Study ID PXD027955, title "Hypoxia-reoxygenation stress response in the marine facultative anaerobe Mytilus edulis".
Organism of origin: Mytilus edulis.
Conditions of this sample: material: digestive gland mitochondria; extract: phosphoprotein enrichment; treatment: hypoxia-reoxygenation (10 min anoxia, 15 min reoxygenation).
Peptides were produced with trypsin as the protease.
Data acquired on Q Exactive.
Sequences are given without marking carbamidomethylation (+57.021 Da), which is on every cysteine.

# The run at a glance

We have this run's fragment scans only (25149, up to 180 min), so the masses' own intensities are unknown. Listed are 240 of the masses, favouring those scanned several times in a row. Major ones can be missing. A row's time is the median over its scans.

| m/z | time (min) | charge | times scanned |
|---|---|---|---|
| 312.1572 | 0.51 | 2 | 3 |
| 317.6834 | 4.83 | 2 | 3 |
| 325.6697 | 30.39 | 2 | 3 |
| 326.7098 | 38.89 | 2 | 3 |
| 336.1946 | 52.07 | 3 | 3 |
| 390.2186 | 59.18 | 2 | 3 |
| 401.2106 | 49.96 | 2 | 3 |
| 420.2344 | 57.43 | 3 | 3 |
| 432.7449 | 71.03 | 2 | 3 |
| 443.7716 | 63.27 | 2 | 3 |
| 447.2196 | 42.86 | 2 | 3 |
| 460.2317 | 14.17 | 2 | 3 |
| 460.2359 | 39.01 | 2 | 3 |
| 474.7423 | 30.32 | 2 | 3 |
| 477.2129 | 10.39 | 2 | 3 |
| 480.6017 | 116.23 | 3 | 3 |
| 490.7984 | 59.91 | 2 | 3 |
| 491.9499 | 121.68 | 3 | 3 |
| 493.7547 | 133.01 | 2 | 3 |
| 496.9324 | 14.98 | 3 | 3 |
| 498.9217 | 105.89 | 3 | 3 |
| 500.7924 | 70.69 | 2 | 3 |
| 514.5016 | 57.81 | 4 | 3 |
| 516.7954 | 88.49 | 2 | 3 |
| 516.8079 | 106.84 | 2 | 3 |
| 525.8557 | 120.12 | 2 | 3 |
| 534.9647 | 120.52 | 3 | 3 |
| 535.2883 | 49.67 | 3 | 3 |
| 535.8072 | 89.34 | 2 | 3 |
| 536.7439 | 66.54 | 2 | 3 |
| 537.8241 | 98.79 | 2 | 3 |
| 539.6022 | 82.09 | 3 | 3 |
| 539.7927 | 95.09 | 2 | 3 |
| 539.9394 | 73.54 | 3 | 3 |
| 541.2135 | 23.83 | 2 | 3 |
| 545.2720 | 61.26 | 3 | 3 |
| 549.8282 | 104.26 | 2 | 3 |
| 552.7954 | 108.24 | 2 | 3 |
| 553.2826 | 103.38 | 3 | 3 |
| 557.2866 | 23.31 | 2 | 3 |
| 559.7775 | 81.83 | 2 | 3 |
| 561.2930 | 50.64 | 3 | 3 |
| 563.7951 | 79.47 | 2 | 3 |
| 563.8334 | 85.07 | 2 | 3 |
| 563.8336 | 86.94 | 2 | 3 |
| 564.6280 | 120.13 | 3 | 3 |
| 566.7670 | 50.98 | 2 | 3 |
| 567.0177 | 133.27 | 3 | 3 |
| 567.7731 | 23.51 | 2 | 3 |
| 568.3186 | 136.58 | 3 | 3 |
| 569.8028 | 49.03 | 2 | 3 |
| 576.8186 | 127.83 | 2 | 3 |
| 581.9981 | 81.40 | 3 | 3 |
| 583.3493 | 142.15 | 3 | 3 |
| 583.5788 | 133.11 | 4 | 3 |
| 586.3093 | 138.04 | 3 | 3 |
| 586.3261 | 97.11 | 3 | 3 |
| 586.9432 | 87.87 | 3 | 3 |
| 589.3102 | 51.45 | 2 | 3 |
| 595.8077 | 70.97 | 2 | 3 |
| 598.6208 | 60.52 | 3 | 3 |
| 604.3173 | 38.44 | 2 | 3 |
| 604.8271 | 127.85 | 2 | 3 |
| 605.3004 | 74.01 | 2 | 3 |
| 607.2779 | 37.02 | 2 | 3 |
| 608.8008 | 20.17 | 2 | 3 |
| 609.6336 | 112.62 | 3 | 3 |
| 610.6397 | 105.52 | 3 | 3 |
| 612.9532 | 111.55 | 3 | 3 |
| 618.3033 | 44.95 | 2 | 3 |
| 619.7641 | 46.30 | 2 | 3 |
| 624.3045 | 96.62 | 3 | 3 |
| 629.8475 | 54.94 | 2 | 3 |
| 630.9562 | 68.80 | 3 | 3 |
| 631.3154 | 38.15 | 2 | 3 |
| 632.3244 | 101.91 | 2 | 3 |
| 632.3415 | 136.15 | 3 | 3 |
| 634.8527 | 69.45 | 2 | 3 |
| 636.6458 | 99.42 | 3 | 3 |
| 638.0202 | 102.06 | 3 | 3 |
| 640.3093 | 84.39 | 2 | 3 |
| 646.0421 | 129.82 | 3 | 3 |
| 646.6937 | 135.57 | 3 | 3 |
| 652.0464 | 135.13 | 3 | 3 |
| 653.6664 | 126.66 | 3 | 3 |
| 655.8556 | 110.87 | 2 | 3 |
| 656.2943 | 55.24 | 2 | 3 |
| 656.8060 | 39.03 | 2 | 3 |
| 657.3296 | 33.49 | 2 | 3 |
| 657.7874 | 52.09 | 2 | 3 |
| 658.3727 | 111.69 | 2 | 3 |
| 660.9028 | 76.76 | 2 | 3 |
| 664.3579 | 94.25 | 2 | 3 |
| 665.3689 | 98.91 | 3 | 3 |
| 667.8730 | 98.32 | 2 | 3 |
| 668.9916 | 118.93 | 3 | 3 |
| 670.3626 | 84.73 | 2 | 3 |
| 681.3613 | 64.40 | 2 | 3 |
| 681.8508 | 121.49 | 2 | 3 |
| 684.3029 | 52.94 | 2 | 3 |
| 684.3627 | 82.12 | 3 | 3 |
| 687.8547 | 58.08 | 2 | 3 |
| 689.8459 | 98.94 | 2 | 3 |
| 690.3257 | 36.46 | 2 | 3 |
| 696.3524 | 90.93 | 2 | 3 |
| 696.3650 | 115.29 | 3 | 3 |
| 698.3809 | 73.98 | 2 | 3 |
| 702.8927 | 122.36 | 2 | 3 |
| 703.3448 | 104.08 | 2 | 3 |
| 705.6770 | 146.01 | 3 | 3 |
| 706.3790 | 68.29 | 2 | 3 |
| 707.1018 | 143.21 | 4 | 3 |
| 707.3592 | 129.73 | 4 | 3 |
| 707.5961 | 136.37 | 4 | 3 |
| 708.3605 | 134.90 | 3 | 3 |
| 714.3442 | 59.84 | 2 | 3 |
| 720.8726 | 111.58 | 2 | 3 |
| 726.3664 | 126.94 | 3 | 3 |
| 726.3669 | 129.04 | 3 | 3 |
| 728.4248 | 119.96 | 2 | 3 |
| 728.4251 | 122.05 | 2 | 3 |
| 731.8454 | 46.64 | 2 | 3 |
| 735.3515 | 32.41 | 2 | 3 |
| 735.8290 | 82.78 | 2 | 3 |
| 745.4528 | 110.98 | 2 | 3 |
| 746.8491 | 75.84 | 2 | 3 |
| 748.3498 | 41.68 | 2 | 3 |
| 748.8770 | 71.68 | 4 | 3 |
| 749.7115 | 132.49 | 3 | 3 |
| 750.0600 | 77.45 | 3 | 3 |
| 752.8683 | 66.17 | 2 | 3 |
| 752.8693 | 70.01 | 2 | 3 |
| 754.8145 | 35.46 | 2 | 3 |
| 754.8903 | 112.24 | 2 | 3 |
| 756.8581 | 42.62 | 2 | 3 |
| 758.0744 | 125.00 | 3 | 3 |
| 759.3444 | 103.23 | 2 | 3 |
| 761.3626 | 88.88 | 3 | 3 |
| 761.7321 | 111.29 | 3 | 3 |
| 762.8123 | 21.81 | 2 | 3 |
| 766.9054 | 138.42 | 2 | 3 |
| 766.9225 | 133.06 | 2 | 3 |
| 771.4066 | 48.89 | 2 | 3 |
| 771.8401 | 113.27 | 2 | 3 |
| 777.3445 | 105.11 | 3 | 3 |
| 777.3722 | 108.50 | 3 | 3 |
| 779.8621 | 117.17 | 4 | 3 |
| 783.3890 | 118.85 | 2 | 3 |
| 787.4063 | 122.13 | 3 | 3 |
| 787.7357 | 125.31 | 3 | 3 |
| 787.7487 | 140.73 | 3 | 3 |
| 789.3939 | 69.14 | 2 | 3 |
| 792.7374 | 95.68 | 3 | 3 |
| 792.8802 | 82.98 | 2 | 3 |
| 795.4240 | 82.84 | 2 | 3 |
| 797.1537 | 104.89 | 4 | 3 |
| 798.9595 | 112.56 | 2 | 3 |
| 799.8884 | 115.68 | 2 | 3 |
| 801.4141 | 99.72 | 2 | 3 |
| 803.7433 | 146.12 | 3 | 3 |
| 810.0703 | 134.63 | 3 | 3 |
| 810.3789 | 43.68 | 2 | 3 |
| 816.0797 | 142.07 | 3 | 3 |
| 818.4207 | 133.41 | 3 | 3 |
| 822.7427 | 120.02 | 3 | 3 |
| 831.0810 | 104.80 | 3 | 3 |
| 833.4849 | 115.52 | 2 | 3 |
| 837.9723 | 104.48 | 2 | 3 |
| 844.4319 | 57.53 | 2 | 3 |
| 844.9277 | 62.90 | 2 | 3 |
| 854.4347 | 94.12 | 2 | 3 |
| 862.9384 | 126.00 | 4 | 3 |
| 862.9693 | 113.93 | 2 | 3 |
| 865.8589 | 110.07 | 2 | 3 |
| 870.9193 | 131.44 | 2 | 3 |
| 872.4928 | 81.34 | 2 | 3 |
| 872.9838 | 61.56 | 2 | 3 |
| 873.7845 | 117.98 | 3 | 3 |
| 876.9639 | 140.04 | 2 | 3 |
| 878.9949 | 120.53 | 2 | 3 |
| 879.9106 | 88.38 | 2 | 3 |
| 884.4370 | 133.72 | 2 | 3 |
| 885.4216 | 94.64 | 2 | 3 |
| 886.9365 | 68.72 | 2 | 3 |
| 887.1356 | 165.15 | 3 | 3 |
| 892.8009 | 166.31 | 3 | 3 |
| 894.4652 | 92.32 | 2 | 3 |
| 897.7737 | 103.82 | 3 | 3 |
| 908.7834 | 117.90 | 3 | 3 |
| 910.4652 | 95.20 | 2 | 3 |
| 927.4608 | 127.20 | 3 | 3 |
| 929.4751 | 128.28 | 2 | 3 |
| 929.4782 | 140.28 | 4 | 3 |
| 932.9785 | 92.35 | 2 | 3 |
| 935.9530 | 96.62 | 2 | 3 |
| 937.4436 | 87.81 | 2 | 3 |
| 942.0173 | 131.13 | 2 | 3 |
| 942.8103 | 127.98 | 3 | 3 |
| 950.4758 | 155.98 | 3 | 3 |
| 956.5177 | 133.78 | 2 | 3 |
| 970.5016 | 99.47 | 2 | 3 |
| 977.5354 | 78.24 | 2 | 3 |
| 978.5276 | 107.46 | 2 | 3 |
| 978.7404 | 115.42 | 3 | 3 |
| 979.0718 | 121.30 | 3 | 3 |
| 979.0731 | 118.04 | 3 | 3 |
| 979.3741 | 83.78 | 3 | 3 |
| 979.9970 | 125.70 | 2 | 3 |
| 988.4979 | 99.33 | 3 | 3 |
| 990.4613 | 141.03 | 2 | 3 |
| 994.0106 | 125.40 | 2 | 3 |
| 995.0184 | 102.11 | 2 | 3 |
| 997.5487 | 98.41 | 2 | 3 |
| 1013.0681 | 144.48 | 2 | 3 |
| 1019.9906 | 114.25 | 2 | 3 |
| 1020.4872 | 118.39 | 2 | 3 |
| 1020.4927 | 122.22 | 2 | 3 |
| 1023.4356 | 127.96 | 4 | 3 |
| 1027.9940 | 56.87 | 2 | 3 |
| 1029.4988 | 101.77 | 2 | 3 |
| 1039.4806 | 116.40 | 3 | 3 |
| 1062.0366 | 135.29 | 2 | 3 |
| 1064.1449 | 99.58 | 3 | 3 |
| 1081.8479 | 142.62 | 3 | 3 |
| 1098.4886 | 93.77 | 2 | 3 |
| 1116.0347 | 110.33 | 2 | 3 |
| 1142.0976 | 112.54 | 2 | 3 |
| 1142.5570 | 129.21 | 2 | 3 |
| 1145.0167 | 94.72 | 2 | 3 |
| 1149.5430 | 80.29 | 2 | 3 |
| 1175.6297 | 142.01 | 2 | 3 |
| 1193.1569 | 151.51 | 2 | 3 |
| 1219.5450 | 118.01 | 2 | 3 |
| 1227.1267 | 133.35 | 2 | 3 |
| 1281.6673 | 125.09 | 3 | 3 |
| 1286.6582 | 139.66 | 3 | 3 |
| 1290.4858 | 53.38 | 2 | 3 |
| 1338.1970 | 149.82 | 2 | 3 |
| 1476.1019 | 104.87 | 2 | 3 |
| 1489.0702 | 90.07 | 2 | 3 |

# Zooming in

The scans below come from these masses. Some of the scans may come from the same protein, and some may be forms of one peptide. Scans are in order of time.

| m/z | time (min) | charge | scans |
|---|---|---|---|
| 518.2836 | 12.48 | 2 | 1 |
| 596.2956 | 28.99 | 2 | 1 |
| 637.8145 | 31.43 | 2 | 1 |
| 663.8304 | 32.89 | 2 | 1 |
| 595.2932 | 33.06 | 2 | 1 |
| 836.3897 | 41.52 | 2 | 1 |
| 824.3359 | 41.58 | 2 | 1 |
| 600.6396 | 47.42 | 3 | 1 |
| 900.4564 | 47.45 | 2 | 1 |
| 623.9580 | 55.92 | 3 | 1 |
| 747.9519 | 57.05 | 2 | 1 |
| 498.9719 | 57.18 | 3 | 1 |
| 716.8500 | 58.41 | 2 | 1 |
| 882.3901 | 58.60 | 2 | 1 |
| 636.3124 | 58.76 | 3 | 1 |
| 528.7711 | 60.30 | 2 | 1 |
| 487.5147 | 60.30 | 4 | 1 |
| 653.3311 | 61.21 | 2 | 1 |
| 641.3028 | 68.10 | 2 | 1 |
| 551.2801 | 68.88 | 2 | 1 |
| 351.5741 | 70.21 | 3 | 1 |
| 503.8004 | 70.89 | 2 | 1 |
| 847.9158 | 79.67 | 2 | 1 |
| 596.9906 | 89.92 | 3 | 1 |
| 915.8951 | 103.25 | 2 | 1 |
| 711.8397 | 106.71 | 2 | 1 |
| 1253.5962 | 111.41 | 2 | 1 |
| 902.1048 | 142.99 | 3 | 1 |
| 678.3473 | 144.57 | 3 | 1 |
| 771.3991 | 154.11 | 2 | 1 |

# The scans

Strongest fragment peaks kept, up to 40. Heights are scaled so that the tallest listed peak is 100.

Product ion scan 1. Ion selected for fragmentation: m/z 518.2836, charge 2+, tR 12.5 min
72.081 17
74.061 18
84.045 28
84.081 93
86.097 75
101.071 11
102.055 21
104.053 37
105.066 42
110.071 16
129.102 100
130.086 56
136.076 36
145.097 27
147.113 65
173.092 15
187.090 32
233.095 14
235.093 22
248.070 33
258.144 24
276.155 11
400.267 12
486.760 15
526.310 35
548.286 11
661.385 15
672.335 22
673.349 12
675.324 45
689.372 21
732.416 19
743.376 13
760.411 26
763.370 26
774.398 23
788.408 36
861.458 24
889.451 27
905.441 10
Fragment matches: {"84.045": "immonium E-H2O", "84.081": "immonium K-NH3", "86.097": "immonium L/I", "101.071": "immonium Q", "102.055": "immonium E", "129.102": "y(1)-H2O", "130.086": "y(1)-NH3", "136.076": "immonium Y", "147.113": "y(1)", "258.144": "y(2)-H2O", "276.155": "y(2)", "526.310": "b(4)", "689.372": "b(5)", "732.416": "a(6)", "743.376": "b(6)-NH3", "760.411": "b(6)", "861.458": "a(7)", "889.451": "b(7)"}
Best match: RLQQYAEK
Reliability: confident
Source protein: EEF1B (MEDL_3628, A0A8S3PWJ8)

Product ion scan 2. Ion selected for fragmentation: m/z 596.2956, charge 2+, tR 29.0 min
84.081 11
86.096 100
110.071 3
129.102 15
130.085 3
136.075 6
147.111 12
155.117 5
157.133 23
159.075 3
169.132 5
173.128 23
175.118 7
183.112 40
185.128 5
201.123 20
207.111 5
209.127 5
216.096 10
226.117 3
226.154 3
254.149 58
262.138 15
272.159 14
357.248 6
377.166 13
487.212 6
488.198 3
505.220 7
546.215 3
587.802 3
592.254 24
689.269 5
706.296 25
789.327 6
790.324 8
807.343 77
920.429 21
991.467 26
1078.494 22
Fragment matches: {"84.081": "immonium K-NH3", "86.096": "immonium L/I", "129.102": "y(1)-H2O", "130.085": "y(1)-NH3", "147.111": "y(1)", "157.133": "internal AI-CO", "159.075": "internal SA", "173.128": "a(2)", "183.112": "b(2)-H2O", "185.128": "internal AI", "201.123": "b(2)", "216.096": "internal TN", "254.149": "b(3)-H2O", "262.138": "y(2)", "272.159": "b(3)", "377.166": "y(3)", "487.212": "y(4)-H2O", "488.198": "y(4)-NH3", "505.220": "y(4)", "592.254": "y(5)", "689.269": "y(6)-NH3", "706.296": "y(6)", "789.327": "y(7)-H2O", "790.324": "y(7)-NH3", "807.343": "y(7)", "920.429": "y(8)", "991.467": "y(9)", "1078.494": "y(10)"}
Best match: LSAITNSQDDK
Reliability: confident
Source protein: protein-glutamine gamma-glutamyltransferase (MEDL_66631, A0A8S3VN96)

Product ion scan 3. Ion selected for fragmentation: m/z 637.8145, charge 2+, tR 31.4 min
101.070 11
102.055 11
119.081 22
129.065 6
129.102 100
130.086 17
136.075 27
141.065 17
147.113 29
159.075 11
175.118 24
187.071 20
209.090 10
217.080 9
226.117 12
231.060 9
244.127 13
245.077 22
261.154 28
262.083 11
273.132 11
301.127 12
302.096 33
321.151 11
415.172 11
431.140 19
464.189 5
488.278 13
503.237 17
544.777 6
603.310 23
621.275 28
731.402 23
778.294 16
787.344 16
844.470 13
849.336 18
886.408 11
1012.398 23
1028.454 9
Fragment matches: {"101.070": "immonium Q", "102.055": "immonium E", "129.102": "y(1)-H2O", "130.086": "y(1)-NH3", "147.113": "y(1)", "159.075": "a(2)", "187.071": "b(2)", "244.127": "y(2)-NH3", "261.154": "y(2)", "302.096": "b(3)", "431.140": "b(4)", "488.278": "y(4)", "544.777": "y(9)++", "603.310": "y(5)", "731.402": "y(6)", "787.344": "b(7)", "886.408": "b(8)"}
Best match: ADDELKDVQNK
Reliability: confident
Source protein: STIM2 (MEDL_51879, A0A8S3U2D4)

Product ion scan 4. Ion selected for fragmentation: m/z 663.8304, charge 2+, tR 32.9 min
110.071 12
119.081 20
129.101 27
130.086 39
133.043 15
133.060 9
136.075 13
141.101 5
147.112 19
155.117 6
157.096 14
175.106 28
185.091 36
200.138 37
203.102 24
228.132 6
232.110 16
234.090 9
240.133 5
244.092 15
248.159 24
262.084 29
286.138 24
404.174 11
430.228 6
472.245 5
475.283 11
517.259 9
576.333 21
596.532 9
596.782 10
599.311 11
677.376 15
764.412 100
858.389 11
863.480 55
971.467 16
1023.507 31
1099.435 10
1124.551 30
Fragment matches: {"129.101": "y(1)-H2O", "130.086": "y(1)-NH3", "133.043": "immonium C(cam)", "147.112": "y(1)", "175.106": "a(2)", "185.091": "b(2)-H2O", "200.138": "internal NI-CO", "203.102": "b(2)", "228.132": "internal NI", "234.090": "internal TC-CO", "248.159": "y(2)", "262.084": "internal TC", "286.138": "b(3)-H2O", "404.174": "internal STTN", "430.228": "internal TTNI", "475.283": "y(4)", "576.333": "y(5)", "677.376": "y(6)", "764.412": "y(7)", "863.480": "y(8)", "1023.507": "y(9)", "1124.551": "y(10)"}
Best match: TTTCVSTTNITK
Reliability: confident
Source protein: Uncharacterized protein (MEDL_66177, A0A8S3V9G2)

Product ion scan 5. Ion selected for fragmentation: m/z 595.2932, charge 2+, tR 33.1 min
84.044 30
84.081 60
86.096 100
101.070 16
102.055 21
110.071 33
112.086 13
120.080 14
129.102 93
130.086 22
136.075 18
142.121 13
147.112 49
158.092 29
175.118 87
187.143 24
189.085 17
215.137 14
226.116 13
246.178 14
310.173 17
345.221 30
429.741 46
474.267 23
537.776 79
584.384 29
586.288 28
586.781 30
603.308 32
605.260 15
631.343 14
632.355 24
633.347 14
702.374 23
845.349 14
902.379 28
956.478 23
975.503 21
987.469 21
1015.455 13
Fragment matches: {"84.044": "immonium E-H2O", "86.096": "immonium L/I", "102.055": "immonium E", "112.086": "immonium R-NH3", "158.092": "y(1)-NH3", "175.118": "y(1)", "189.085": "a(2)", "345.221": "y(3)", "429.741": "y(7)++", "474.267": "y(4)", "537.776": "y(9)++", "586.288": "precursor-H2O++", "586.781": "precursor-NH3++", "603.308": "y(5)", "702.374": "y(6)", "845.349": "b(7)", "902.379": "b(8)", "956.478": "y(8)-NH3", "987.469": "a(9)", "1015.455": "b(9)"}
Best match: DTDRVEEGIR
Reliability: confident
Source protein: Vinculin (MEDL_36897, A0A8S3SQS6)

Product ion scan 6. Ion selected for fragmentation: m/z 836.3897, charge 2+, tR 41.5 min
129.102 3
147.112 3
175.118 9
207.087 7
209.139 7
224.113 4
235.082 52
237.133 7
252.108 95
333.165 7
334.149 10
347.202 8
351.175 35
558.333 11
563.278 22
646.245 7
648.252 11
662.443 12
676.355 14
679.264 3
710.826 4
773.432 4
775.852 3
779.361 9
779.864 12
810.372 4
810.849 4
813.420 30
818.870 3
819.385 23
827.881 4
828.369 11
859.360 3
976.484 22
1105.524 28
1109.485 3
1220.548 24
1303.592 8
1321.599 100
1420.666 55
Fragment matches: {"175.118": "y(1)", "209.139": "internal HV-CO", "224.113": "a(2)", "235.082": "b(2)-NH3", "237.133": "internal HV", "252.108": "b(2)", "333.165": "b(3)-H2O", "334.149": "b(3)-NH3", "347.202": "y(3)", "351.175": "b(3)", "563.278": "y(5)", "676.355": "y(6)", "679.264": "b(6)-NH3", "710.826": "y(12)++", "779.361": "y(13)++", "779.864": "y(13)++ isotope", "813.420": "y(7)", "827.881": "precursor-NH3++", "859.360": "b(7)", "976.484": "y(8)", "1105.524": "y(9)", "1109.485": "b(9)", "1220.548": "y(10)", "1303.592": "y(11)-H2O", "1321.599": "y(11)", "1420.666": "y(12)"}
Best match: NHVTDEYHISETAR
Reliability: confident
Source protein: protein-glutamine gamma-glutamyltransferase (MEDL_66631, A0A8S3VN96)

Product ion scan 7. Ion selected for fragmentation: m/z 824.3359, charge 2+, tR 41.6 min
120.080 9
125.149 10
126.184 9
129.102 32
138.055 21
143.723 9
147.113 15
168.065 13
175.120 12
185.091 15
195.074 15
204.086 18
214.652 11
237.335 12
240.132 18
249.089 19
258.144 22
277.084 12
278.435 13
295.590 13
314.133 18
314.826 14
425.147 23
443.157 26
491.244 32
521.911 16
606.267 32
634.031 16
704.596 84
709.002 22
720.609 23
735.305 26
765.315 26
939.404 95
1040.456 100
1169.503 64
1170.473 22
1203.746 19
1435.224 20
Fragment matches: {"120.080": "immonium F", "129.102": "y(1)-H2O", "147.113": "y(1)", "249.089": "internal TM[Oxidation]", "258.144": "y(2)-H2O", "277.084": "internal M[Oxidation]E", "314.133": "b(3)-H2O", "491.244": "y(4)", "606.267": "y(5)", "735.305": "y(6)", "939.404": "y(8)", "1040.456": "y(9)", "1169.503": "y(10)"}
Best match: ETTM[Oxidation]ETGFEDTNEK
Reliability: confident
Source protein: Uncharacterized protein (MEDL_66177, A0A8S3V9G2)

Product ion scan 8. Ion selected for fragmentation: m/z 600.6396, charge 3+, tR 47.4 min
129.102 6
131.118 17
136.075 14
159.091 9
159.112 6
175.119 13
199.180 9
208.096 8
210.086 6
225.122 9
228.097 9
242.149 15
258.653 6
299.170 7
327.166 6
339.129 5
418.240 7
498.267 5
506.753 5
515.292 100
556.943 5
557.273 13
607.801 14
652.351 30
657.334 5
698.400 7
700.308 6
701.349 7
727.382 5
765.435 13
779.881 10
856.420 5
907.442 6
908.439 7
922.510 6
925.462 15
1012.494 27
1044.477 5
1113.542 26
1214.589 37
Fragment matches: {"175.119": "y(1)", "225.122": "b(2)-NH3", "242.149": "b(2)", "299.170": "b(3)", "418.240": "y(4)", "498.267": "y(5)-NH3", "506.753": "y(9)++", "515.292": "y(5)", "557.273": "y(10)++", "607.801": "y(11)++", "652.351": "y(6)", "657.334": "y(12)++", "765.435": "y(7)", "779.881": "y(15)++", "908.439": "y(8)-NH3", "925.462": "y(8)", "1012.494": "y(9)", "1113.542": "y(10)", "1214.589": "y(11)"}
Best match: LQGTSVTTSCLHPGSVR
Reliability: confident
Source protein: Retinol dehydrogenase 11,Dehydrogenase/reductase SDR family member 13,Retinol dehydrogenase 12,Retinol dehydrogenase 13,Retinol dehydrogenase 14 (MEDL_19101, A0A8S3R934)

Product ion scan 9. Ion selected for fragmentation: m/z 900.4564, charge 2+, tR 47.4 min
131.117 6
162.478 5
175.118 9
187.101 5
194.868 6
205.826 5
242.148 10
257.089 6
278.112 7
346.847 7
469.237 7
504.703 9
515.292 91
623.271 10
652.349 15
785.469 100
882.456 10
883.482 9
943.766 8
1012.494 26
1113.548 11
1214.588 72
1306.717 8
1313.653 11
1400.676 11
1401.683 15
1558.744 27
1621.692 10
Same neutral mass as scan 8, in a different charge state and at about the same time. Shared peaks include that scan's b(2), y(1), y(5), y(6), y(9), y(10) and y(11).
Fragment matches: {"175.118": "y(1)", "242.148": "b(2)", "469.237": "b(5)-H2O", "515.292": "y(5)", "652.349": "y(6)", "1012.494": "y(9)", "1113.548": "y(10)", "1214.588": "y(11)", "1313.653": "y(12)", "1400.676": "y(13)", "1401.683": "y(13) isotope", "1558.744": "y(15)"}
Best match: LQGTSVTTSCLHPGSVR
Reliability: confident
Source protein: Retinol dehydrogenase 11,Dehydrogenase/reductase SDR family member 13,Retinol dehydrogenase 12,Retinol dehydrogenase 13,Retinol dehydrogenase 14 (MEDL_19101, A0A8S3R934)

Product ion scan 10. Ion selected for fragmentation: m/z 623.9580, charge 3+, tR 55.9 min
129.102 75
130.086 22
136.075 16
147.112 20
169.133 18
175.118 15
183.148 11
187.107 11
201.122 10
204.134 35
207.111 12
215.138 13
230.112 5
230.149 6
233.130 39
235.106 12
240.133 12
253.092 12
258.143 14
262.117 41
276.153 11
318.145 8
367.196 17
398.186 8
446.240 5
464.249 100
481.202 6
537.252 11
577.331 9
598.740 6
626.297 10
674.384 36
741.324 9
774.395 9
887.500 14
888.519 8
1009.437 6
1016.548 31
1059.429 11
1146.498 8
Fragment matches: {"129.102": "y(1)-H2O", "130.086": "y(1)-NH3", "136.075": "immonium Y", "147.112": "y(1)", "187.107": "y(2)-NH3", "204.134": "y(2)", "233.130": "a(2)", "253.092": "internal HD", "318.145": "internal PYG", "367.196": "y(3)", "398.186": "b(3)", "446.240": "y(4)-H2O", "464.249": "y(4)", "481.202": "internal HDLD", "537.252": "y(14)+++", "577.331": "y(5)", "598.740": "b(10)++", "626.297": "b(5)", "674.384": "y(6)", "741.324": "b(6)", "1059.429": "b(9)"}
Best match: M[Oxidation]IHDLDGTCHPIPYGK
Reliability: confident
Source protein: KMO (MEDL_57438, A0A8S3UJH0)

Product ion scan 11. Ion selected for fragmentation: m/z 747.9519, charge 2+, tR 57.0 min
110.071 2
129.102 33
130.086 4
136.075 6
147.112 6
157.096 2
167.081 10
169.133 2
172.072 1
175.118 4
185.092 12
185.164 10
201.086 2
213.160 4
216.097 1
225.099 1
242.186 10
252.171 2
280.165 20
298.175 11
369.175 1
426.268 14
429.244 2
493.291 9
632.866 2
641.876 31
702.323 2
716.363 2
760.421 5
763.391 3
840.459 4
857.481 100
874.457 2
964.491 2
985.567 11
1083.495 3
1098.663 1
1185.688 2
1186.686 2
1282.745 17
Fragment matches: {"129.102": "internal GV-CO", "157.096": "internal GV", "167.081": "internal PS-H2O", "175.118": "y(1)", "185.092": "internal PS", "185.164": "a(2)", "213.160": "b(2)", "242.186": "internal LK", "280.165": "internal PSL-H2O", "298.175": "internal PSL", "426.268": "internal PSLK", "429.244": "y(9)++", "493.291": "y(10)++", "632.866": "y(13)-H2O++", "641.876": "y(13)++", "760.421": "y(8)", "840.459": "y(9)-NH3", "857.481": "y(9)", "985.567": "y(10)", "1098.663": "y(11)", "1185.688": "y(12)", "1186.686": "y(12) isotope", "1282.745": "y(13)"}
Best match: IVPSLKPGAGVVTTR
Reliability: confident
Source protein: Butanoate coenzyme A-transferase,4-hydroxybutyrate coenzyme A transferase (MEDL_43266, A0A8S3TKU3)

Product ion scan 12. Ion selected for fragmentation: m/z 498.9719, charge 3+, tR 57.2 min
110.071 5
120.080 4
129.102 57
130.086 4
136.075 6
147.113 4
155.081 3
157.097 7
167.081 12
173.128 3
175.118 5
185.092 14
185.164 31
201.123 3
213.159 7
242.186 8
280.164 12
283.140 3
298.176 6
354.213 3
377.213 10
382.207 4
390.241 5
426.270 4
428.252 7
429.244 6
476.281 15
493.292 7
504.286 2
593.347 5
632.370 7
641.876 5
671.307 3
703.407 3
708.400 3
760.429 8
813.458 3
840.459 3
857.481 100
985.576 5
Same neutral mass as scan 11, in a different charge state and at about the same time. The peaks in common include that scan's b(2), y(1), y(8), y(9), y(9)++, y(10), y(10)++ and y(13)++.
Fragment matches: {"129.102": "internal GV-CO", "155.081": "internal PG", "157.097": "internal GV", "167.081": "internal PS-H2O", "173.128": "internal SL-CO", "175.118": "y(1)", "185.092": "internal PS", "185.164": "a(2)", "201.123": "internal SL", "213.159": "b(2)", "242.186": "internal LK", "280.164": "internal PSL-H2O", "283.140": "internal PGAG", "298.176": "internal PSL", "354.213": "internal KPGA", "377.213": "y(3)", "382.207": "internal PGAGV", "426.270": "internal PSLK", "428.252": "y(13)+++", "429.244": "y(9)++", "476.281": "y(4)", "493.292": "y(10)++", "593.347": "y(12)++", "632.370": "y(6)", "641.876": "y(13)++", "703.407": "y(7)", "760.429": "y(8)", "840.459": "y(9)-NH3", "857.481": "y(9)", "985.576": "y(10)"}
Best match: IVPSLKPGAGVVTTR
Reliability: confident
Source protein: Butanoate coenzyme A-transferase,4-hydroxybutyrate coenzyme A transferase (MEDL_43266, A0A8S3TKU3)

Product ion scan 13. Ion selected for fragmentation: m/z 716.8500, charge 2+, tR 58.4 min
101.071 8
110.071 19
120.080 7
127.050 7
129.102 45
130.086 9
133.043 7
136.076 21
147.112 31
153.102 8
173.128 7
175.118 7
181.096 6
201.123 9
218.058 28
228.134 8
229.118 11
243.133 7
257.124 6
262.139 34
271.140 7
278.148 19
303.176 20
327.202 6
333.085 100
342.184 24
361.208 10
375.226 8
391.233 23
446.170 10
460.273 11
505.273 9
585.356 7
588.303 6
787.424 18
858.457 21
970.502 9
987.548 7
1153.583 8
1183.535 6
Fragment matches: {"101.071": "immonium Q", "129.102": "y(1)-H2O", "130.086": "y(1)-NH3", "133.043": "a(1)", "147.112": "y(1)", "201.123": "internal DL-CO", "218.058": "b(2)", "228.134": "internal QV", "229.118": "internal DL", "257.124": "internal QQ", "262.139": "y(2)", "271.140": "internal QAA", "327.202": "internal QVV", "333.085": "b(3)", "361.208": "y(3)", "446.170": "b(4)", "460.273": "y(4)", "787.424": "y(7)", "858.457": "y(8)"}
Best match: CGDLQAAQQVVDK isolated at M+1
Reliability: confident
Source protein: Nuclear pore protein (MEDL_3088, A0A8S3PUI0)

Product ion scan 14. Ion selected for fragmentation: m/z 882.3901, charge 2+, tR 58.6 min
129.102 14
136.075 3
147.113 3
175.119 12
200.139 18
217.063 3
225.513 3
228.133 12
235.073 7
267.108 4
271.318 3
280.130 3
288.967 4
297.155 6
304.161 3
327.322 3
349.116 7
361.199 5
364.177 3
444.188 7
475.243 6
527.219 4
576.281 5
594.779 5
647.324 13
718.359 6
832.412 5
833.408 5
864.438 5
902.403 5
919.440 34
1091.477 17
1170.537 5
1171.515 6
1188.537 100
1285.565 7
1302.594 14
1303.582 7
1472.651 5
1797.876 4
Fragment matches: {"175.119": "y(1)", "200.139": "a(2)", "217.063": "internal SM[Oxidation]-H2O", "228.133": "b(2)", "235.073": "internal SM[Oxidation]", "297.155": "b(3)-H2O", "349.116": "internal SM[Oxidation]N", "361.199": "y(2)", "444.188": "b(4)-H2O", "475.243": "y(3)", "576.281": "y(4)", "594.779": "y(11)++", "647.324": "y(5)", "718.359": "y(6)", "832.412": "y(7)", "902.403": "y(8)-NH3", "919.440": "y(8)", "1091.477": "y(10)", "1170.537": "y(11)-H2O", "1171.515": "y(11)-NH3", "1188.537": "y(11)", "1285.565": "y(12)-NH3", "1302.594": "y(12)", "1472.651": "y(14)-CH4SO"}
Best match: NLSM[Oxidation]NPGDSNAATNWR
Reliability: confident
Source protein: Vinculin (MEDL_36897, A0A8S3SQS6)

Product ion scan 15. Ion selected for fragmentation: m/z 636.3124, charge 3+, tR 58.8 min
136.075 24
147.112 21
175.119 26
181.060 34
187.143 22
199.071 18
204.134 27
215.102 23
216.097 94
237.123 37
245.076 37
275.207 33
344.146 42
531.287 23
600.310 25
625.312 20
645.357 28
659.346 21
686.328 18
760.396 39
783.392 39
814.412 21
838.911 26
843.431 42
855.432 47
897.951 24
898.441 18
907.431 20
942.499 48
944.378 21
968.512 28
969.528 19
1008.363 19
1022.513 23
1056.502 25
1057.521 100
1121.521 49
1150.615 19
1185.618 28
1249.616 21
Fragment matches: {"175.119": "y(1)", "199.071": "b(2)-NH3", "216.097": "b(2)", "344.146": "internal VDE", "531.287": "y(4)", "625.312": "y(10)++", "659.346": "y(5)", "760.396": "y(6)", "843.431": "y(7)-CH4SO", "907.431": "y(7)", "942.499": "y(8)-CH4SO", "1057.521": "y(9)-CH4SO", "1121.521": "y(9)", "1185.618": "y(10)-CH4SO", "1249.616": "y(10)"}
Best match: SQVDEVKDVM[Oxidation]TQNIER
Reliability: confident
Source protein: Vesicle-associated membrane protein 7 (MEDL_2442, A0A8S3PT60)

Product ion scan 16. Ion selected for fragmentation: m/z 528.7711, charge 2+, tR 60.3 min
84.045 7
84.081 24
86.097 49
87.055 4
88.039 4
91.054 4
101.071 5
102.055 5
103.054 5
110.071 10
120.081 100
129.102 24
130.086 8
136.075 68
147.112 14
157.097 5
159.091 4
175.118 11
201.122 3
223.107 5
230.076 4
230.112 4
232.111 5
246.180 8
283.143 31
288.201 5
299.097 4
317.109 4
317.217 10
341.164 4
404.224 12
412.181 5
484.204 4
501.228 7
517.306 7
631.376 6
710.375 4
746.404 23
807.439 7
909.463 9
Fragment matches: {"84.081": "immonium K-NH3", "86.097": "immonium L/I", "87.055": "immonium N", "88.039": "immonium D", "120.081": "immonium F", "129.102": "y(1)-H2O", "130.086": "y(1)-NH3", "136.075": "immonium Y", "147.112": "y(1)", "201.122": "internal SL", "230.076": "internal DN", "246.180": "y(2)", "283.143": "a(2)", "299.097": "internal DNS-H2O", "317.109": "internal DNS", "317.217": "y(3)", "631.376": "y(6)", "746.404": "y(7)", "909.463": "y(8)"}
Best match: FYDNSLAVK
Reliability: confident
Source protein: Transmembrane protein 117 (MEDL_24933, A0A8S3S1S1)

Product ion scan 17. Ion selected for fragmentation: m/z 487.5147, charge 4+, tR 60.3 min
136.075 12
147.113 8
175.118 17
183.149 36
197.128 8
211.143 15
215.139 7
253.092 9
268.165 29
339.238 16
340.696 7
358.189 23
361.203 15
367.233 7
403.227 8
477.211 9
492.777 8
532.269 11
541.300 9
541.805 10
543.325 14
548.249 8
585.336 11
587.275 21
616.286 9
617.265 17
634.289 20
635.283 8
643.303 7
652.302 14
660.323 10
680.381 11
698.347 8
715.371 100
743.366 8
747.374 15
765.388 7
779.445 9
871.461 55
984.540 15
Fragment matches: {"147.113": "y(1)", "183.149": "internal PL-CO", "197.128": "internal VP", "211.143": "internal PL", "215.139": "internal LT", "253.092": "internal HD", "268.165": "internal PLG", "358.189": "y(6)++", "361.203": "y(10)+++", "367.233": "internal PLGV", "477.211": "b(4)-NH3", "492.777": "y(9)++", "541.300": "y(10)++", "541.805": "y(10)++ isotope", "548.249": "b(5)-NH3", "634.289": "b(6)-H2O", "652.302": "b(6)", "698.347": "y(6)-NH3", "715.371": "y(6)", "747.374": "b(7)-H2O", "765.388": "b(7)", "871.461": "y(8)", "984.540": "y(9)"}
Best match: QLHDASLTPLGVPGREEK
Reliability: fairly confident
Source protein: Vinculin (MEDL_36897, A0A8S3SQS6)

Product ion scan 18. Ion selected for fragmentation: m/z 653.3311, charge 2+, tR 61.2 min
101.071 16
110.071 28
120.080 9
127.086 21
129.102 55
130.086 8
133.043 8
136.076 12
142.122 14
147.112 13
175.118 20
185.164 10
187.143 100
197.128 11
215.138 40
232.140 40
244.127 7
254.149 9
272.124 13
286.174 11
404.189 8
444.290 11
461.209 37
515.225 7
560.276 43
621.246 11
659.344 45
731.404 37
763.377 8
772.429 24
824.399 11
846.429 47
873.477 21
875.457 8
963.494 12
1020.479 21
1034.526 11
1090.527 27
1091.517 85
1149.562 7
Fragment matches: {"133.043": "immonium C(cam)", "175.118": "y(1)", "187.143": "a(2)", "197.128": "b(2)-H2O", "215.138": "b(2)", "232.140": "y(2)", "254.149": "b(3)-H2O", "404.189": "y(4)", "461.209": "y(5)", "515.225": "b(5)-H2O", "560.276": "y(6)", "659.344": "y(7)", "772.429": "y(8)", "873.477": "y(9)", "1090.527": "y(11)"}
Best match: LTGCTLVVGGDGR isolated at M+1
Reliability: fairly confident
Source protein: phosphoglucomutase (alpha-D-glucose-1,6-bisphosphate-dependent) (MEDL_30692, A0A8S3S8I1)

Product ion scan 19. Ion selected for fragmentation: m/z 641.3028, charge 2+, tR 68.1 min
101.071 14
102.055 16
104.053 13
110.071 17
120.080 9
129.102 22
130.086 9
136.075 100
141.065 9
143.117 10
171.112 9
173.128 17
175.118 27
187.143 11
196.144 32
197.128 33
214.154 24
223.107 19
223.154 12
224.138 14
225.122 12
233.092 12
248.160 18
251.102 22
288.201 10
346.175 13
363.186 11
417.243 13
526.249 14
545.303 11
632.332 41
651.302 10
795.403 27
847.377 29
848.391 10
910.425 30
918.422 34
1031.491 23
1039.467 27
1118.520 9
Fragment matches: {"129.102": "y(1)-H2O", "130.086": "y(1)-NH3", "136.075": "immonium Y", "223.107": "a(2)", "233.092": "b(2)-H2O", "248.160": "y(2)", "251.102": "b(2)", "346.175": "b(3)-H2O", "363.186": "y(3)", "526.249": "y(4)", "847.377": "y(7)", "918.422": "y(8)", "1031.491": "y(9)", "1118.520": "y(10)"}
Best match: YSIAGTYYDTK
Reliability: confident
Source protein: Retinol dehydrogenase 11,Dehydrogenase/reductase SDR family member 13,Retinol dehydrogenase 12,Retinol dehydrogenase 13,Retinol dehydrogenase 14 (MEDL_19101, A0A8S3R934)

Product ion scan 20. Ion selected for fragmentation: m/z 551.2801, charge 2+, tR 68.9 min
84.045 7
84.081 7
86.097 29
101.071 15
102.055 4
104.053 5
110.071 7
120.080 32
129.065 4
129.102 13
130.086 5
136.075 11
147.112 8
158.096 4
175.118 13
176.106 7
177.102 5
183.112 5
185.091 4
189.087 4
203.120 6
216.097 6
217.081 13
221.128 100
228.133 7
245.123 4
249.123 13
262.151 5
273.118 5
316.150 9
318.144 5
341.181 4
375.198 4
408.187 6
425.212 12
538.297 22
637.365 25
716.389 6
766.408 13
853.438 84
Fragment matches: {"84.045": "immonium E-H2O", "86.097": "immonium L/I", "102.055": "immonium E", "120.080": "immonium F", "136.075": "immonium Y", "175.118": "y(1)", "189.087": "internal SE-CO", "217.081": "internal SE", "221.128": "a(2)", "245.123": "y(2)-NH3", "249.123": "b(2)", "262.151": "y(2)", "316.150": "internal SEV", "318.144": "b(3)-H2O", "375.198": "y(6)-NH3++", "408.187": "y(3)-NH3", "425.212": "y(3)", "538.297": "y(4)", "637.365": "y(5)", "766.408": "y(6)", "853.438": "y(7)"}
Best match: TFSEVIYSR
Reliability: confident
Source protein: protein-glutamine gamma-glutamyltransferase (MEDL_66631, A0A8S3VN96)

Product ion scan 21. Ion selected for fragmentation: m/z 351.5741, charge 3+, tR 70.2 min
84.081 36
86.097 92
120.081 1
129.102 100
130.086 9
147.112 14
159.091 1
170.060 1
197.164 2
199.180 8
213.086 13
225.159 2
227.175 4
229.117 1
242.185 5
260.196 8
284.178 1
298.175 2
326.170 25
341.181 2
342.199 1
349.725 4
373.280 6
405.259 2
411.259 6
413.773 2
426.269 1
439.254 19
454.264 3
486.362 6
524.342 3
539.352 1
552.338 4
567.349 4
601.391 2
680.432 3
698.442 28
Fragment matches: {"84.081": "immonium K-NH3", "86.097": "immonium L/I", "129.102": "y(1)-H2O", "130.086": "y(1)-NH3", "147.112": "y(1)", "199.180": "a(2)", "213.086": "internal PD", "227.175": "b(2)", "229.117": "internal DI", "242.185": "y(2)-H2O", "260.196": "y(2)", "284.178": "b(5)++", "326.170": "internal PDI", "341.181": "internal KPD", "342.199": "internal DIL", "349.725": "y(6)++", "373.280": "y(3)", "405.259": "y(7)-NH3++", "413.773": "y(7)++", "439.254": "internal PDIL", "454.264": "internal LKPD", "486.362": "y(4)", "539.352": "a(5)", "552.338": "internal PDILI", "567.349": "b(5)", "601.391": "y(5)", "680.432": "b(6)", "698.442": "y(6)"}
Best match: LLKPDILIK
Reliability: confident
Source protein: protein-glutamine gamma-glutamyltransferase (MEDL_66631, A0A8S3VN96)

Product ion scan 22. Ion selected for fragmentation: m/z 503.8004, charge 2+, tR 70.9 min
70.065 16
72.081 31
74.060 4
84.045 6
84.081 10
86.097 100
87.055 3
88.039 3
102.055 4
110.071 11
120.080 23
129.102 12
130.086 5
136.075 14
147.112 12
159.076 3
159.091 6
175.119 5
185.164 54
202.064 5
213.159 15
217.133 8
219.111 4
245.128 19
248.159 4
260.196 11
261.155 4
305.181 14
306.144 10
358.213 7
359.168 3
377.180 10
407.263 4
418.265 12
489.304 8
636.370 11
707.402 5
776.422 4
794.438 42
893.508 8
Fragment matches: {"72.081": "immonium V", "74.060": "immonium T", "84.081": "immonium K-NH3", "86.097": "immonium L/I", "120.080": "immonium F", "129.102": "y(1)-H2O", "130.086": "y(1)-NH3", "147.112": "y(1)", "159.076": "internal SA", "185.164": "a(2)", "213.159": "b(2)", "219.111": "internal AF", "248.159": "y(2)", "305.181": "y(3)", "306.144": "internal SAF", "377.180": "internal SAFA", "418.265": "y(4)", "489.304": "y(5)", "636.370": "y(6)", "707.402": "y(7)", "776.422": "y(8)-H2O", "794.438": "y(8)", "893.508": "y(9)"}
Best match: IVSAFALGTK
Reliability: confident
Source protein: Butanoate coenzyme A-transferase,4-hydroxybutyrate coenzyme A transferase (MEDL_43266, A0A8S3TKU3)

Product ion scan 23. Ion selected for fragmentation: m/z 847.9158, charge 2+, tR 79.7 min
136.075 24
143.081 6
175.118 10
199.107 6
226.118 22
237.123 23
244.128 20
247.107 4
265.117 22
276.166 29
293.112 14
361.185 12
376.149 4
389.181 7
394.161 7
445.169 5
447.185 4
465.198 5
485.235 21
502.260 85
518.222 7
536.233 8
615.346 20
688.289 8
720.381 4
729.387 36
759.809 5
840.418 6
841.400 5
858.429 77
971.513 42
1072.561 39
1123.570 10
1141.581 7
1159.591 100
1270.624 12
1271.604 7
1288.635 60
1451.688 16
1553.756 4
Fragment matches: {"136.075": "immonium Y", "143.081": "b(2)", "175.118": "y(1)", "226.118": "b(3)-H2O", "237.123": "internal TY-CO", "244.128": "b(3)", "247.107": "internal TY-H2O", "265.117": "internal TY", "276.166": "y(2)", "293.112": "internal YE", "376.149": "internal TYE-H2O", "389.181": "b(4)-H2O", "394.161": "internal TYE", "465.198": "internal ATYE", "485.235": "y(4)-NH3", "502.260": "y(4)", "518.222": "b(5)-H2O", "536.233": "b(5)", "615.346": "y(5)", "729.387": "y(6)", "840.418": "y(7)-H2O", "841.400": "y(7)-NH3", "858.429": "y(7)", "971.513": "y(8)", "1072.561": "y(9)", "1141.581": "y(10)-H2O", "1159.591": "y(10)", "1270.624": "y(11)-H2O", "1271.604": "y(11)-NH3", "1288.635": "y(11)", "1451.688": "y(12)"}
Best match: AATYESTIENLPETR
Reliability: confident
Source protein: PMPCB (MEDL_35824, A0A8S3SL70)

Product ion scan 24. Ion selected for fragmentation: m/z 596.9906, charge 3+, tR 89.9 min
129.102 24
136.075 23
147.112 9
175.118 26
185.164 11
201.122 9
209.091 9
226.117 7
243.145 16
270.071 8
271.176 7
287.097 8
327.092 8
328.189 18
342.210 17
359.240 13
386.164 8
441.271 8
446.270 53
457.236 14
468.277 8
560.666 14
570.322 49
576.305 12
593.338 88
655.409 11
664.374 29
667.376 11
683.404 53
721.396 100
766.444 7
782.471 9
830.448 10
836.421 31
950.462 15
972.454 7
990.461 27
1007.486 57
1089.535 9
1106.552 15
Fragment matches: {"175.118": "y(1)", "226.117": "b(2)-NH3", "243.145": "b(2)", "271.176": "y(2)-NH3", "287.097": "internal GND", "342.210": "b(3)", "359.240": "y(3)", "386.164": "internal VGND", "441.271": "internal VDLI", "446.270": "y(4)", "457.236": "b(4)", "570.322": "b(5)", "593.338": "y(5)", "655.409": "a(6)", "664.374": "y(6)", "683.404": "b(6)", "721.396": "y(7)", "782.471": "b(7)", "836.421": "y(8)", "950.462": "y(9)", "990.461": "y(10)-NH3", "1007.486": "y(10)", "1089.535": "y(11)-NH3", "1106.552": "y(11)"}
Best match: NKVDLIVGNDGAFSAIR
Reliability: confident
Source protein: KMO (MEDL_57438, A0A8S3UJH0)

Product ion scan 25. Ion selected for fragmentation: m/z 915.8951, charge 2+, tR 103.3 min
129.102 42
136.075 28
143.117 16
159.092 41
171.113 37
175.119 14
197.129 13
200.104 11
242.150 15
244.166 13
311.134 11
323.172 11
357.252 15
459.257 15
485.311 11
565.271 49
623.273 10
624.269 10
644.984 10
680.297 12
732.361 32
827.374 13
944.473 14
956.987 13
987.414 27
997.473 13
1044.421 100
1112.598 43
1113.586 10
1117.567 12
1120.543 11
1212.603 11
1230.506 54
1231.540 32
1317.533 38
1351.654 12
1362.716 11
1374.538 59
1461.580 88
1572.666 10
Fragment matches: no assignments
Best match: unknown

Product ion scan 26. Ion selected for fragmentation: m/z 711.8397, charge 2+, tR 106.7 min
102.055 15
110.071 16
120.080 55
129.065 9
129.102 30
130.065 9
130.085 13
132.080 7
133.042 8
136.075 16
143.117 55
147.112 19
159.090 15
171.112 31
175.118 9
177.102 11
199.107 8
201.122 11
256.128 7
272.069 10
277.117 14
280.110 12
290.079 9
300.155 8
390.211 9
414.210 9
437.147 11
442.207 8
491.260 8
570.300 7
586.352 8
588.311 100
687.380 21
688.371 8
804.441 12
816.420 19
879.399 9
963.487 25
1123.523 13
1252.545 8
Fragment matches: {"102.055": "immonium E", "120.080": "immonium F", "129.102": "y(1)-H2O", "130.085": "y(1)-NH3", "133.042": "immonium C(cam)", "143.117": "a(2)", "147.112": "y(1)", "159.090": "immonium W", "171.112": "b(2)", "199.107": "internal PT", "256.128": "internal PTG", "272.069": "internal EC-H2O", "277.117": "internal FE", "290.079": "internal EC", "300.155": "b(3)", "390.211": "y(3)", "437.147": "internal ECF", "442.207": "internal PTGW", "491.260": "y(4)", "570.300": "y(5)-H2O", "588.311": "y(5)", "687.380": "y(6)", "816.420": "y(7)", "963.487": "y(8)", "1123.523": "y(9)"}
Best match: GLECFEVPTGWK
Reliability: confident
Source protein: phosphoglucomutase (alpha-D-glucose-1,6-bisphosphate-dependent) (MEDL_30692, A0A8S3S8I1)

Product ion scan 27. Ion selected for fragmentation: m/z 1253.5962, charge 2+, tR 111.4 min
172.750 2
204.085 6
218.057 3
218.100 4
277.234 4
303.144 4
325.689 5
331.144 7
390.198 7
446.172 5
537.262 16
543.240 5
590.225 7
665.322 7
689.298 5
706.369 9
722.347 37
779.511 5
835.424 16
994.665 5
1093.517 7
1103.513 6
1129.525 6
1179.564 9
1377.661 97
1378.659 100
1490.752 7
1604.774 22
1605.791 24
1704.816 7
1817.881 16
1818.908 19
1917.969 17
Fragment matches: no assignments
Best match: DMILMHHNIGVEWPDGTTQRR
Reliability: doubtful
Close rivals: DFPIM[Oxidation]HQLLEHLDECTSYIK isolated at M+1 - doubtful

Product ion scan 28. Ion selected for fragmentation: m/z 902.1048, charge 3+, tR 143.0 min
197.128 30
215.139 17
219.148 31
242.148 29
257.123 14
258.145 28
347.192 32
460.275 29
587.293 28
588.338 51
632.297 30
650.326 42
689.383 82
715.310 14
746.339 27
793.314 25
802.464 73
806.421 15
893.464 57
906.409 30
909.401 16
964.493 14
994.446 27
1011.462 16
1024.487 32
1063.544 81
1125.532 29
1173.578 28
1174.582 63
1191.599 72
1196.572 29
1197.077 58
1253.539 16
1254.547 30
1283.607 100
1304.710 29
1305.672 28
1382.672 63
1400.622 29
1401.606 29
Fragment matches: {"197.128": "internal TL-H2O", "215.139": "internal TL", "219.148": "a(2)", "242.148": "internal IQ", "257.123": "internal QQ", "258.145": "y(2)-H2O", "347.192": "y(3)", "460.275": "y(4)", "587.293": "y(11)-H2O++", "588.338": "y(6)", "632.297": "b(5)", "689.383": "y(7)", "746.339": "b(6)", "802.464": "y(8)", "909.401": "b(7)", "1063.544": "y(10)", "1173.578": "y(11)-H2O", "1174.582": "y(11)-NH3", "1191.599": "y(11)", "1253.539": "b(10)", "1304.710": "y(12)", "1400.622": "b(11)"}
Best match: VFQQENYTENFIQCTLTGALAEK
Reliability: confident
Source protein: phosphoglucomutase (alpha-D-glucose-1,6-bisphosphate-dependent) (MEDL_30692, A0A8S3S8I1)

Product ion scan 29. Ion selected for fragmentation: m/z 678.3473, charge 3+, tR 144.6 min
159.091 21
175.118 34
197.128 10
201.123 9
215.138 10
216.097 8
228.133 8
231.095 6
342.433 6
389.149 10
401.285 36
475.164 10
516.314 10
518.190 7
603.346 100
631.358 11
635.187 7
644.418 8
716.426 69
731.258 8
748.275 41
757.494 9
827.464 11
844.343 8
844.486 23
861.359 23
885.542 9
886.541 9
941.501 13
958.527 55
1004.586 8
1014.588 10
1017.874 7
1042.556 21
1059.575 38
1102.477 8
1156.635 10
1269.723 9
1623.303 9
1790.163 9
Fragment matches: {"175.118": "y(1)", "197.128": "internal LT-H2O", "201.123": "internal LS", "215.138": "internal LT", "216.097": "internal TN", "231.095": "internal ET", "389.149": "b(3)", "401.285": "y(3)", "475.164": "internal DETE", "516.314": "y(4)", "518.190": "b(4)", "603.346": "y(5)", "716.426": "y(6)", "748.275": "b(6)", "827.464": "y(7)-NH3", "844.486": "y(7)", "861.359": "b(7)", "941.501": "y(8)-NH3", "958.527": "y(8)", "1042.556": "y(9)-NH3", "1059.575": "y(9)"}
Best match: LCDETEILTNQLSDLIR
Reliability: confident
Source protein: Vinculin (MEDL_36897, A0A8S3SQS6)

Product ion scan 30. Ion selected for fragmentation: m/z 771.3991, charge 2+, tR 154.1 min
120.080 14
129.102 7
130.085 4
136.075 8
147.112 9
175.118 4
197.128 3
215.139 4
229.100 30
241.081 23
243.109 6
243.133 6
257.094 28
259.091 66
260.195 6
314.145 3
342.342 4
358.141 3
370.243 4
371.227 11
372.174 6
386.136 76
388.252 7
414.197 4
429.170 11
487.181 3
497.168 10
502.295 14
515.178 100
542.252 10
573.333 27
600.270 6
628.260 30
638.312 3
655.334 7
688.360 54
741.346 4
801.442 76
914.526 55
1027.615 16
Fragment matches: no assignments
Best match: no reliable match

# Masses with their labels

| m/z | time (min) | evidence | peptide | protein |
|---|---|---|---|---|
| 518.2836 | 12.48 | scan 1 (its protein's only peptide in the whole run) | RLQQYAEK | EEF1B (A0A8S3PWJ8) (rests on one peptide) |
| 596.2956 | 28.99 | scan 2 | LSAITNSQDDK | protein-glutamine gamma-glutamyltransferase (A0A8S3VN96) |
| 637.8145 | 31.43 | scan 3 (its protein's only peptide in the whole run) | ADDELKDVQNK | STIM2 (A0A8S3U2D4) (rests on one peptide) |
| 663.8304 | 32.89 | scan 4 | TTTCVSTTNITK | Uncharacterized protein (A0A8S3V9G2) |
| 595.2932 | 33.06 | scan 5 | DTDRVEEGIR | Vinculin (A0A8S3SQS6) |
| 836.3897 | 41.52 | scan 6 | NHVTDEYHISETAR | protein-glutamine gamma-glutamyltransferase (A0A8S3VN96) |
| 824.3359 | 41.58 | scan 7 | ETTM[Oxidation]ETGFEDTNEK | Uncharacterized protein (A0A8S3V9G2) |
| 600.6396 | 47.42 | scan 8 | LQGTSVTTSCLHPGSVR | Retinol dehydrogenase 11,Dehydrogenase/reductase SDR family member 13,Retinol dehydrogenase 12,Retinol dehydrogenase 13,Retinol dehydrogenase 14 (A0A8S3R934) |
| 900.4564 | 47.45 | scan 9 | LQGTSVTTSCLHPGSVR | Retinol dehydrogenase 11,Dehydrogenase/reductase SDR family member 13,Retinol dehydrogenase 12,Retinol dehydrogenase 13,Retinol dehydrogenase 14 (A0A8S3R934) |
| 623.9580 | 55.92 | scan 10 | M[Oxidation]IHDLDGTCHPIPYGK | KMO (A0A8S3UJH0) |
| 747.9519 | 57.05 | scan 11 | IVPSLKPGAGVVTTR | Butanoate coenzyme A-transferase,4-hydroxybutyrate coenzyme A transferase (A0A8S3TKU3) |
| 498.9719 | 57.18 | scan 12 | IVPSLKPGAGVVTTR | Butanoate coenzyme A-transferase,4-hydroxybutyrate coenzyme A transferase (A0A8S3TKU3) |
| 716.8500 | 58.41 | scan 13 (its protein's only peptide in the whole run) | CGDLQAAQQVVDK isolated at M+1 | Nuclear pore protein (A0A8S3PUI0) (rests on one peptide) |
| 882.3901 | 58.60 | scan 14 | NLSM[Oxidation]NPGDSNAATNWR | Vinculin (A0A8S3SQS6) |
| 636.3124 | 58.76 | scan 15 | SQVDEVKDVM[Oxidation]TQNIER | Vesicle-associated membrane protein 7 (A0A8S3PT60) |
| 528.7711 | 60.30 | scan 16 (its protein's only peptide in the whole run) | FYDNSLAVK | Transmembrane protein 117 (A0A8S3S1S1) (rests on one peptide) |
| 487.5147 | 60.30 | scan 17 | QLHDASLTPLGVPGREEK | Vinculin (A0A8S3SQS6) |
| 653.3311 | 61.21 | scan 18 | LTGCTLVVGGDGR isolated at M+1 | phosphoglucomutase (alpha-D-glucose-1,6-bisphosphate-dependent) (A0A8S3S8I1) |
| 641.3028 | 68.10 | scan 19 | YSIAGTYYDTK | Retinol dehydrogenase 11,Dehydrogenase/reductase SDR family member 13,Retinol dehydrogenase 12,Retinol dehydrogenase 13,Retinol dehydrogenase 14 (A0A8S3R934) |
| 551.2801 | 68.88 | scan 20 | TFSEVIYSR | protein-glutamine gamma-glutamyltransferase (A0A8S3VN96) |
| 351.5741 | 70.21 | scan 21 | LLKPDILIK | protein-glutamine gamma-glutamyltransferase (A0A8S3VN96) |
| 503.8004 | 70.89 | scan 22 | IVSAFALGTK | Butanoate coenzyme A-transferase,4-hydroxybutyrate coenzyme A transferase (A0A8S3TKU3) |
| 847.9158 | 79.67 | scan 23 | AATYESTIENLPETR | PMPCB (A0A8S3SL70) |
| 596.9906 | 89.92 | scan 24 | NKVDLIVGNDGAFSAIR | KMO (A0A8S3UJH0) |
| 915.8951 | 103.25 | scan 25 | unassigned | - |
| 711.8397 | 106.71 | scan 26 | GLECFEVPTGWK | phosphoglucomutase (alpha-D-glucose-1,6-bisphosphate-dependent) (A0A8S3S8I1) |
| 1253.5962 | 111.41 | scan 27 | DMILMHHNIGVEWPDGTTQRR (only a guess) | - |
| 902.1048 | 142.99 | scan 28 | VFQQENYTENFIQCTLTGALAEK | phosphoglucomutase (alpha-D-glucose-1,6-bisphosphate-dependent) (A0A8S3S8I1) |
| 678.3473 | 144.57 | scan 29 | LCDETEILTNQLSDLIR | Vinculin (A0A8S3SQS6) |
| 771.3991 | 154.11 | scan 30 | unassigned | - |

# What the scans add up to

- Scans 2, 6, 20 and 21: 4 peptides of protein-glutamine gamma-glutamyltransferase (MEDL_66631, A0A8S3VN96). These scans cover residues 88-96, 148-161, 323-333 and 698-706 of its 798 residues.
- Scans 4 and 7: 2 peptides of Uncharacterized protein (MEDL_66177, A0A8S3V9G2). These scans cover residues 230-241 and 269-282 of its 395 residues.
- Scans 5, 14, 17 and 29: 4 peptides of Vinculin (MEDL_36897, A0A8S3SQS6). These scans cover residues 173-189, 237-254, 363-372 and 433-448 of its 709 residues.
- Scans 8, 9 and 19: 2 peptides of Retinol dehydrogenase 11,Dehydrogenase/reductase SDR family member 13,Retinol dehydrogenase 12,Retinol dehydrogenase 13,Retinol dehydrogenase 14 (MEDL_19101, A0A8S3R934). These scans cover residues 218-228 and 242-258 of its 311 residues.
- Scans 10 and 24: 2 peptides of KMO (MEDL_57438, A0A8S3UJH0). These scans cover residues 85-100 and 145-161 of its 385 residues.
- Scans 11, 12 and 22: 2 peptides of Butanoate coenzyme A-transferase,4-hydroxybutyrate coenzyme A transferase (MEDL_43266, A0A8S3TKU3). These scans cover residues 78-87 and 185-199 of its 225 residues.
- Scans 18, 26 and 28: 3 peptides of phosphoglucomutase (alpha-D-glucose-1,6-bisphosphate-dependent) (MEDL_30692, A0A8S3S8I1). These scans cover residues 35-70 and 352-363 of its 565 residues.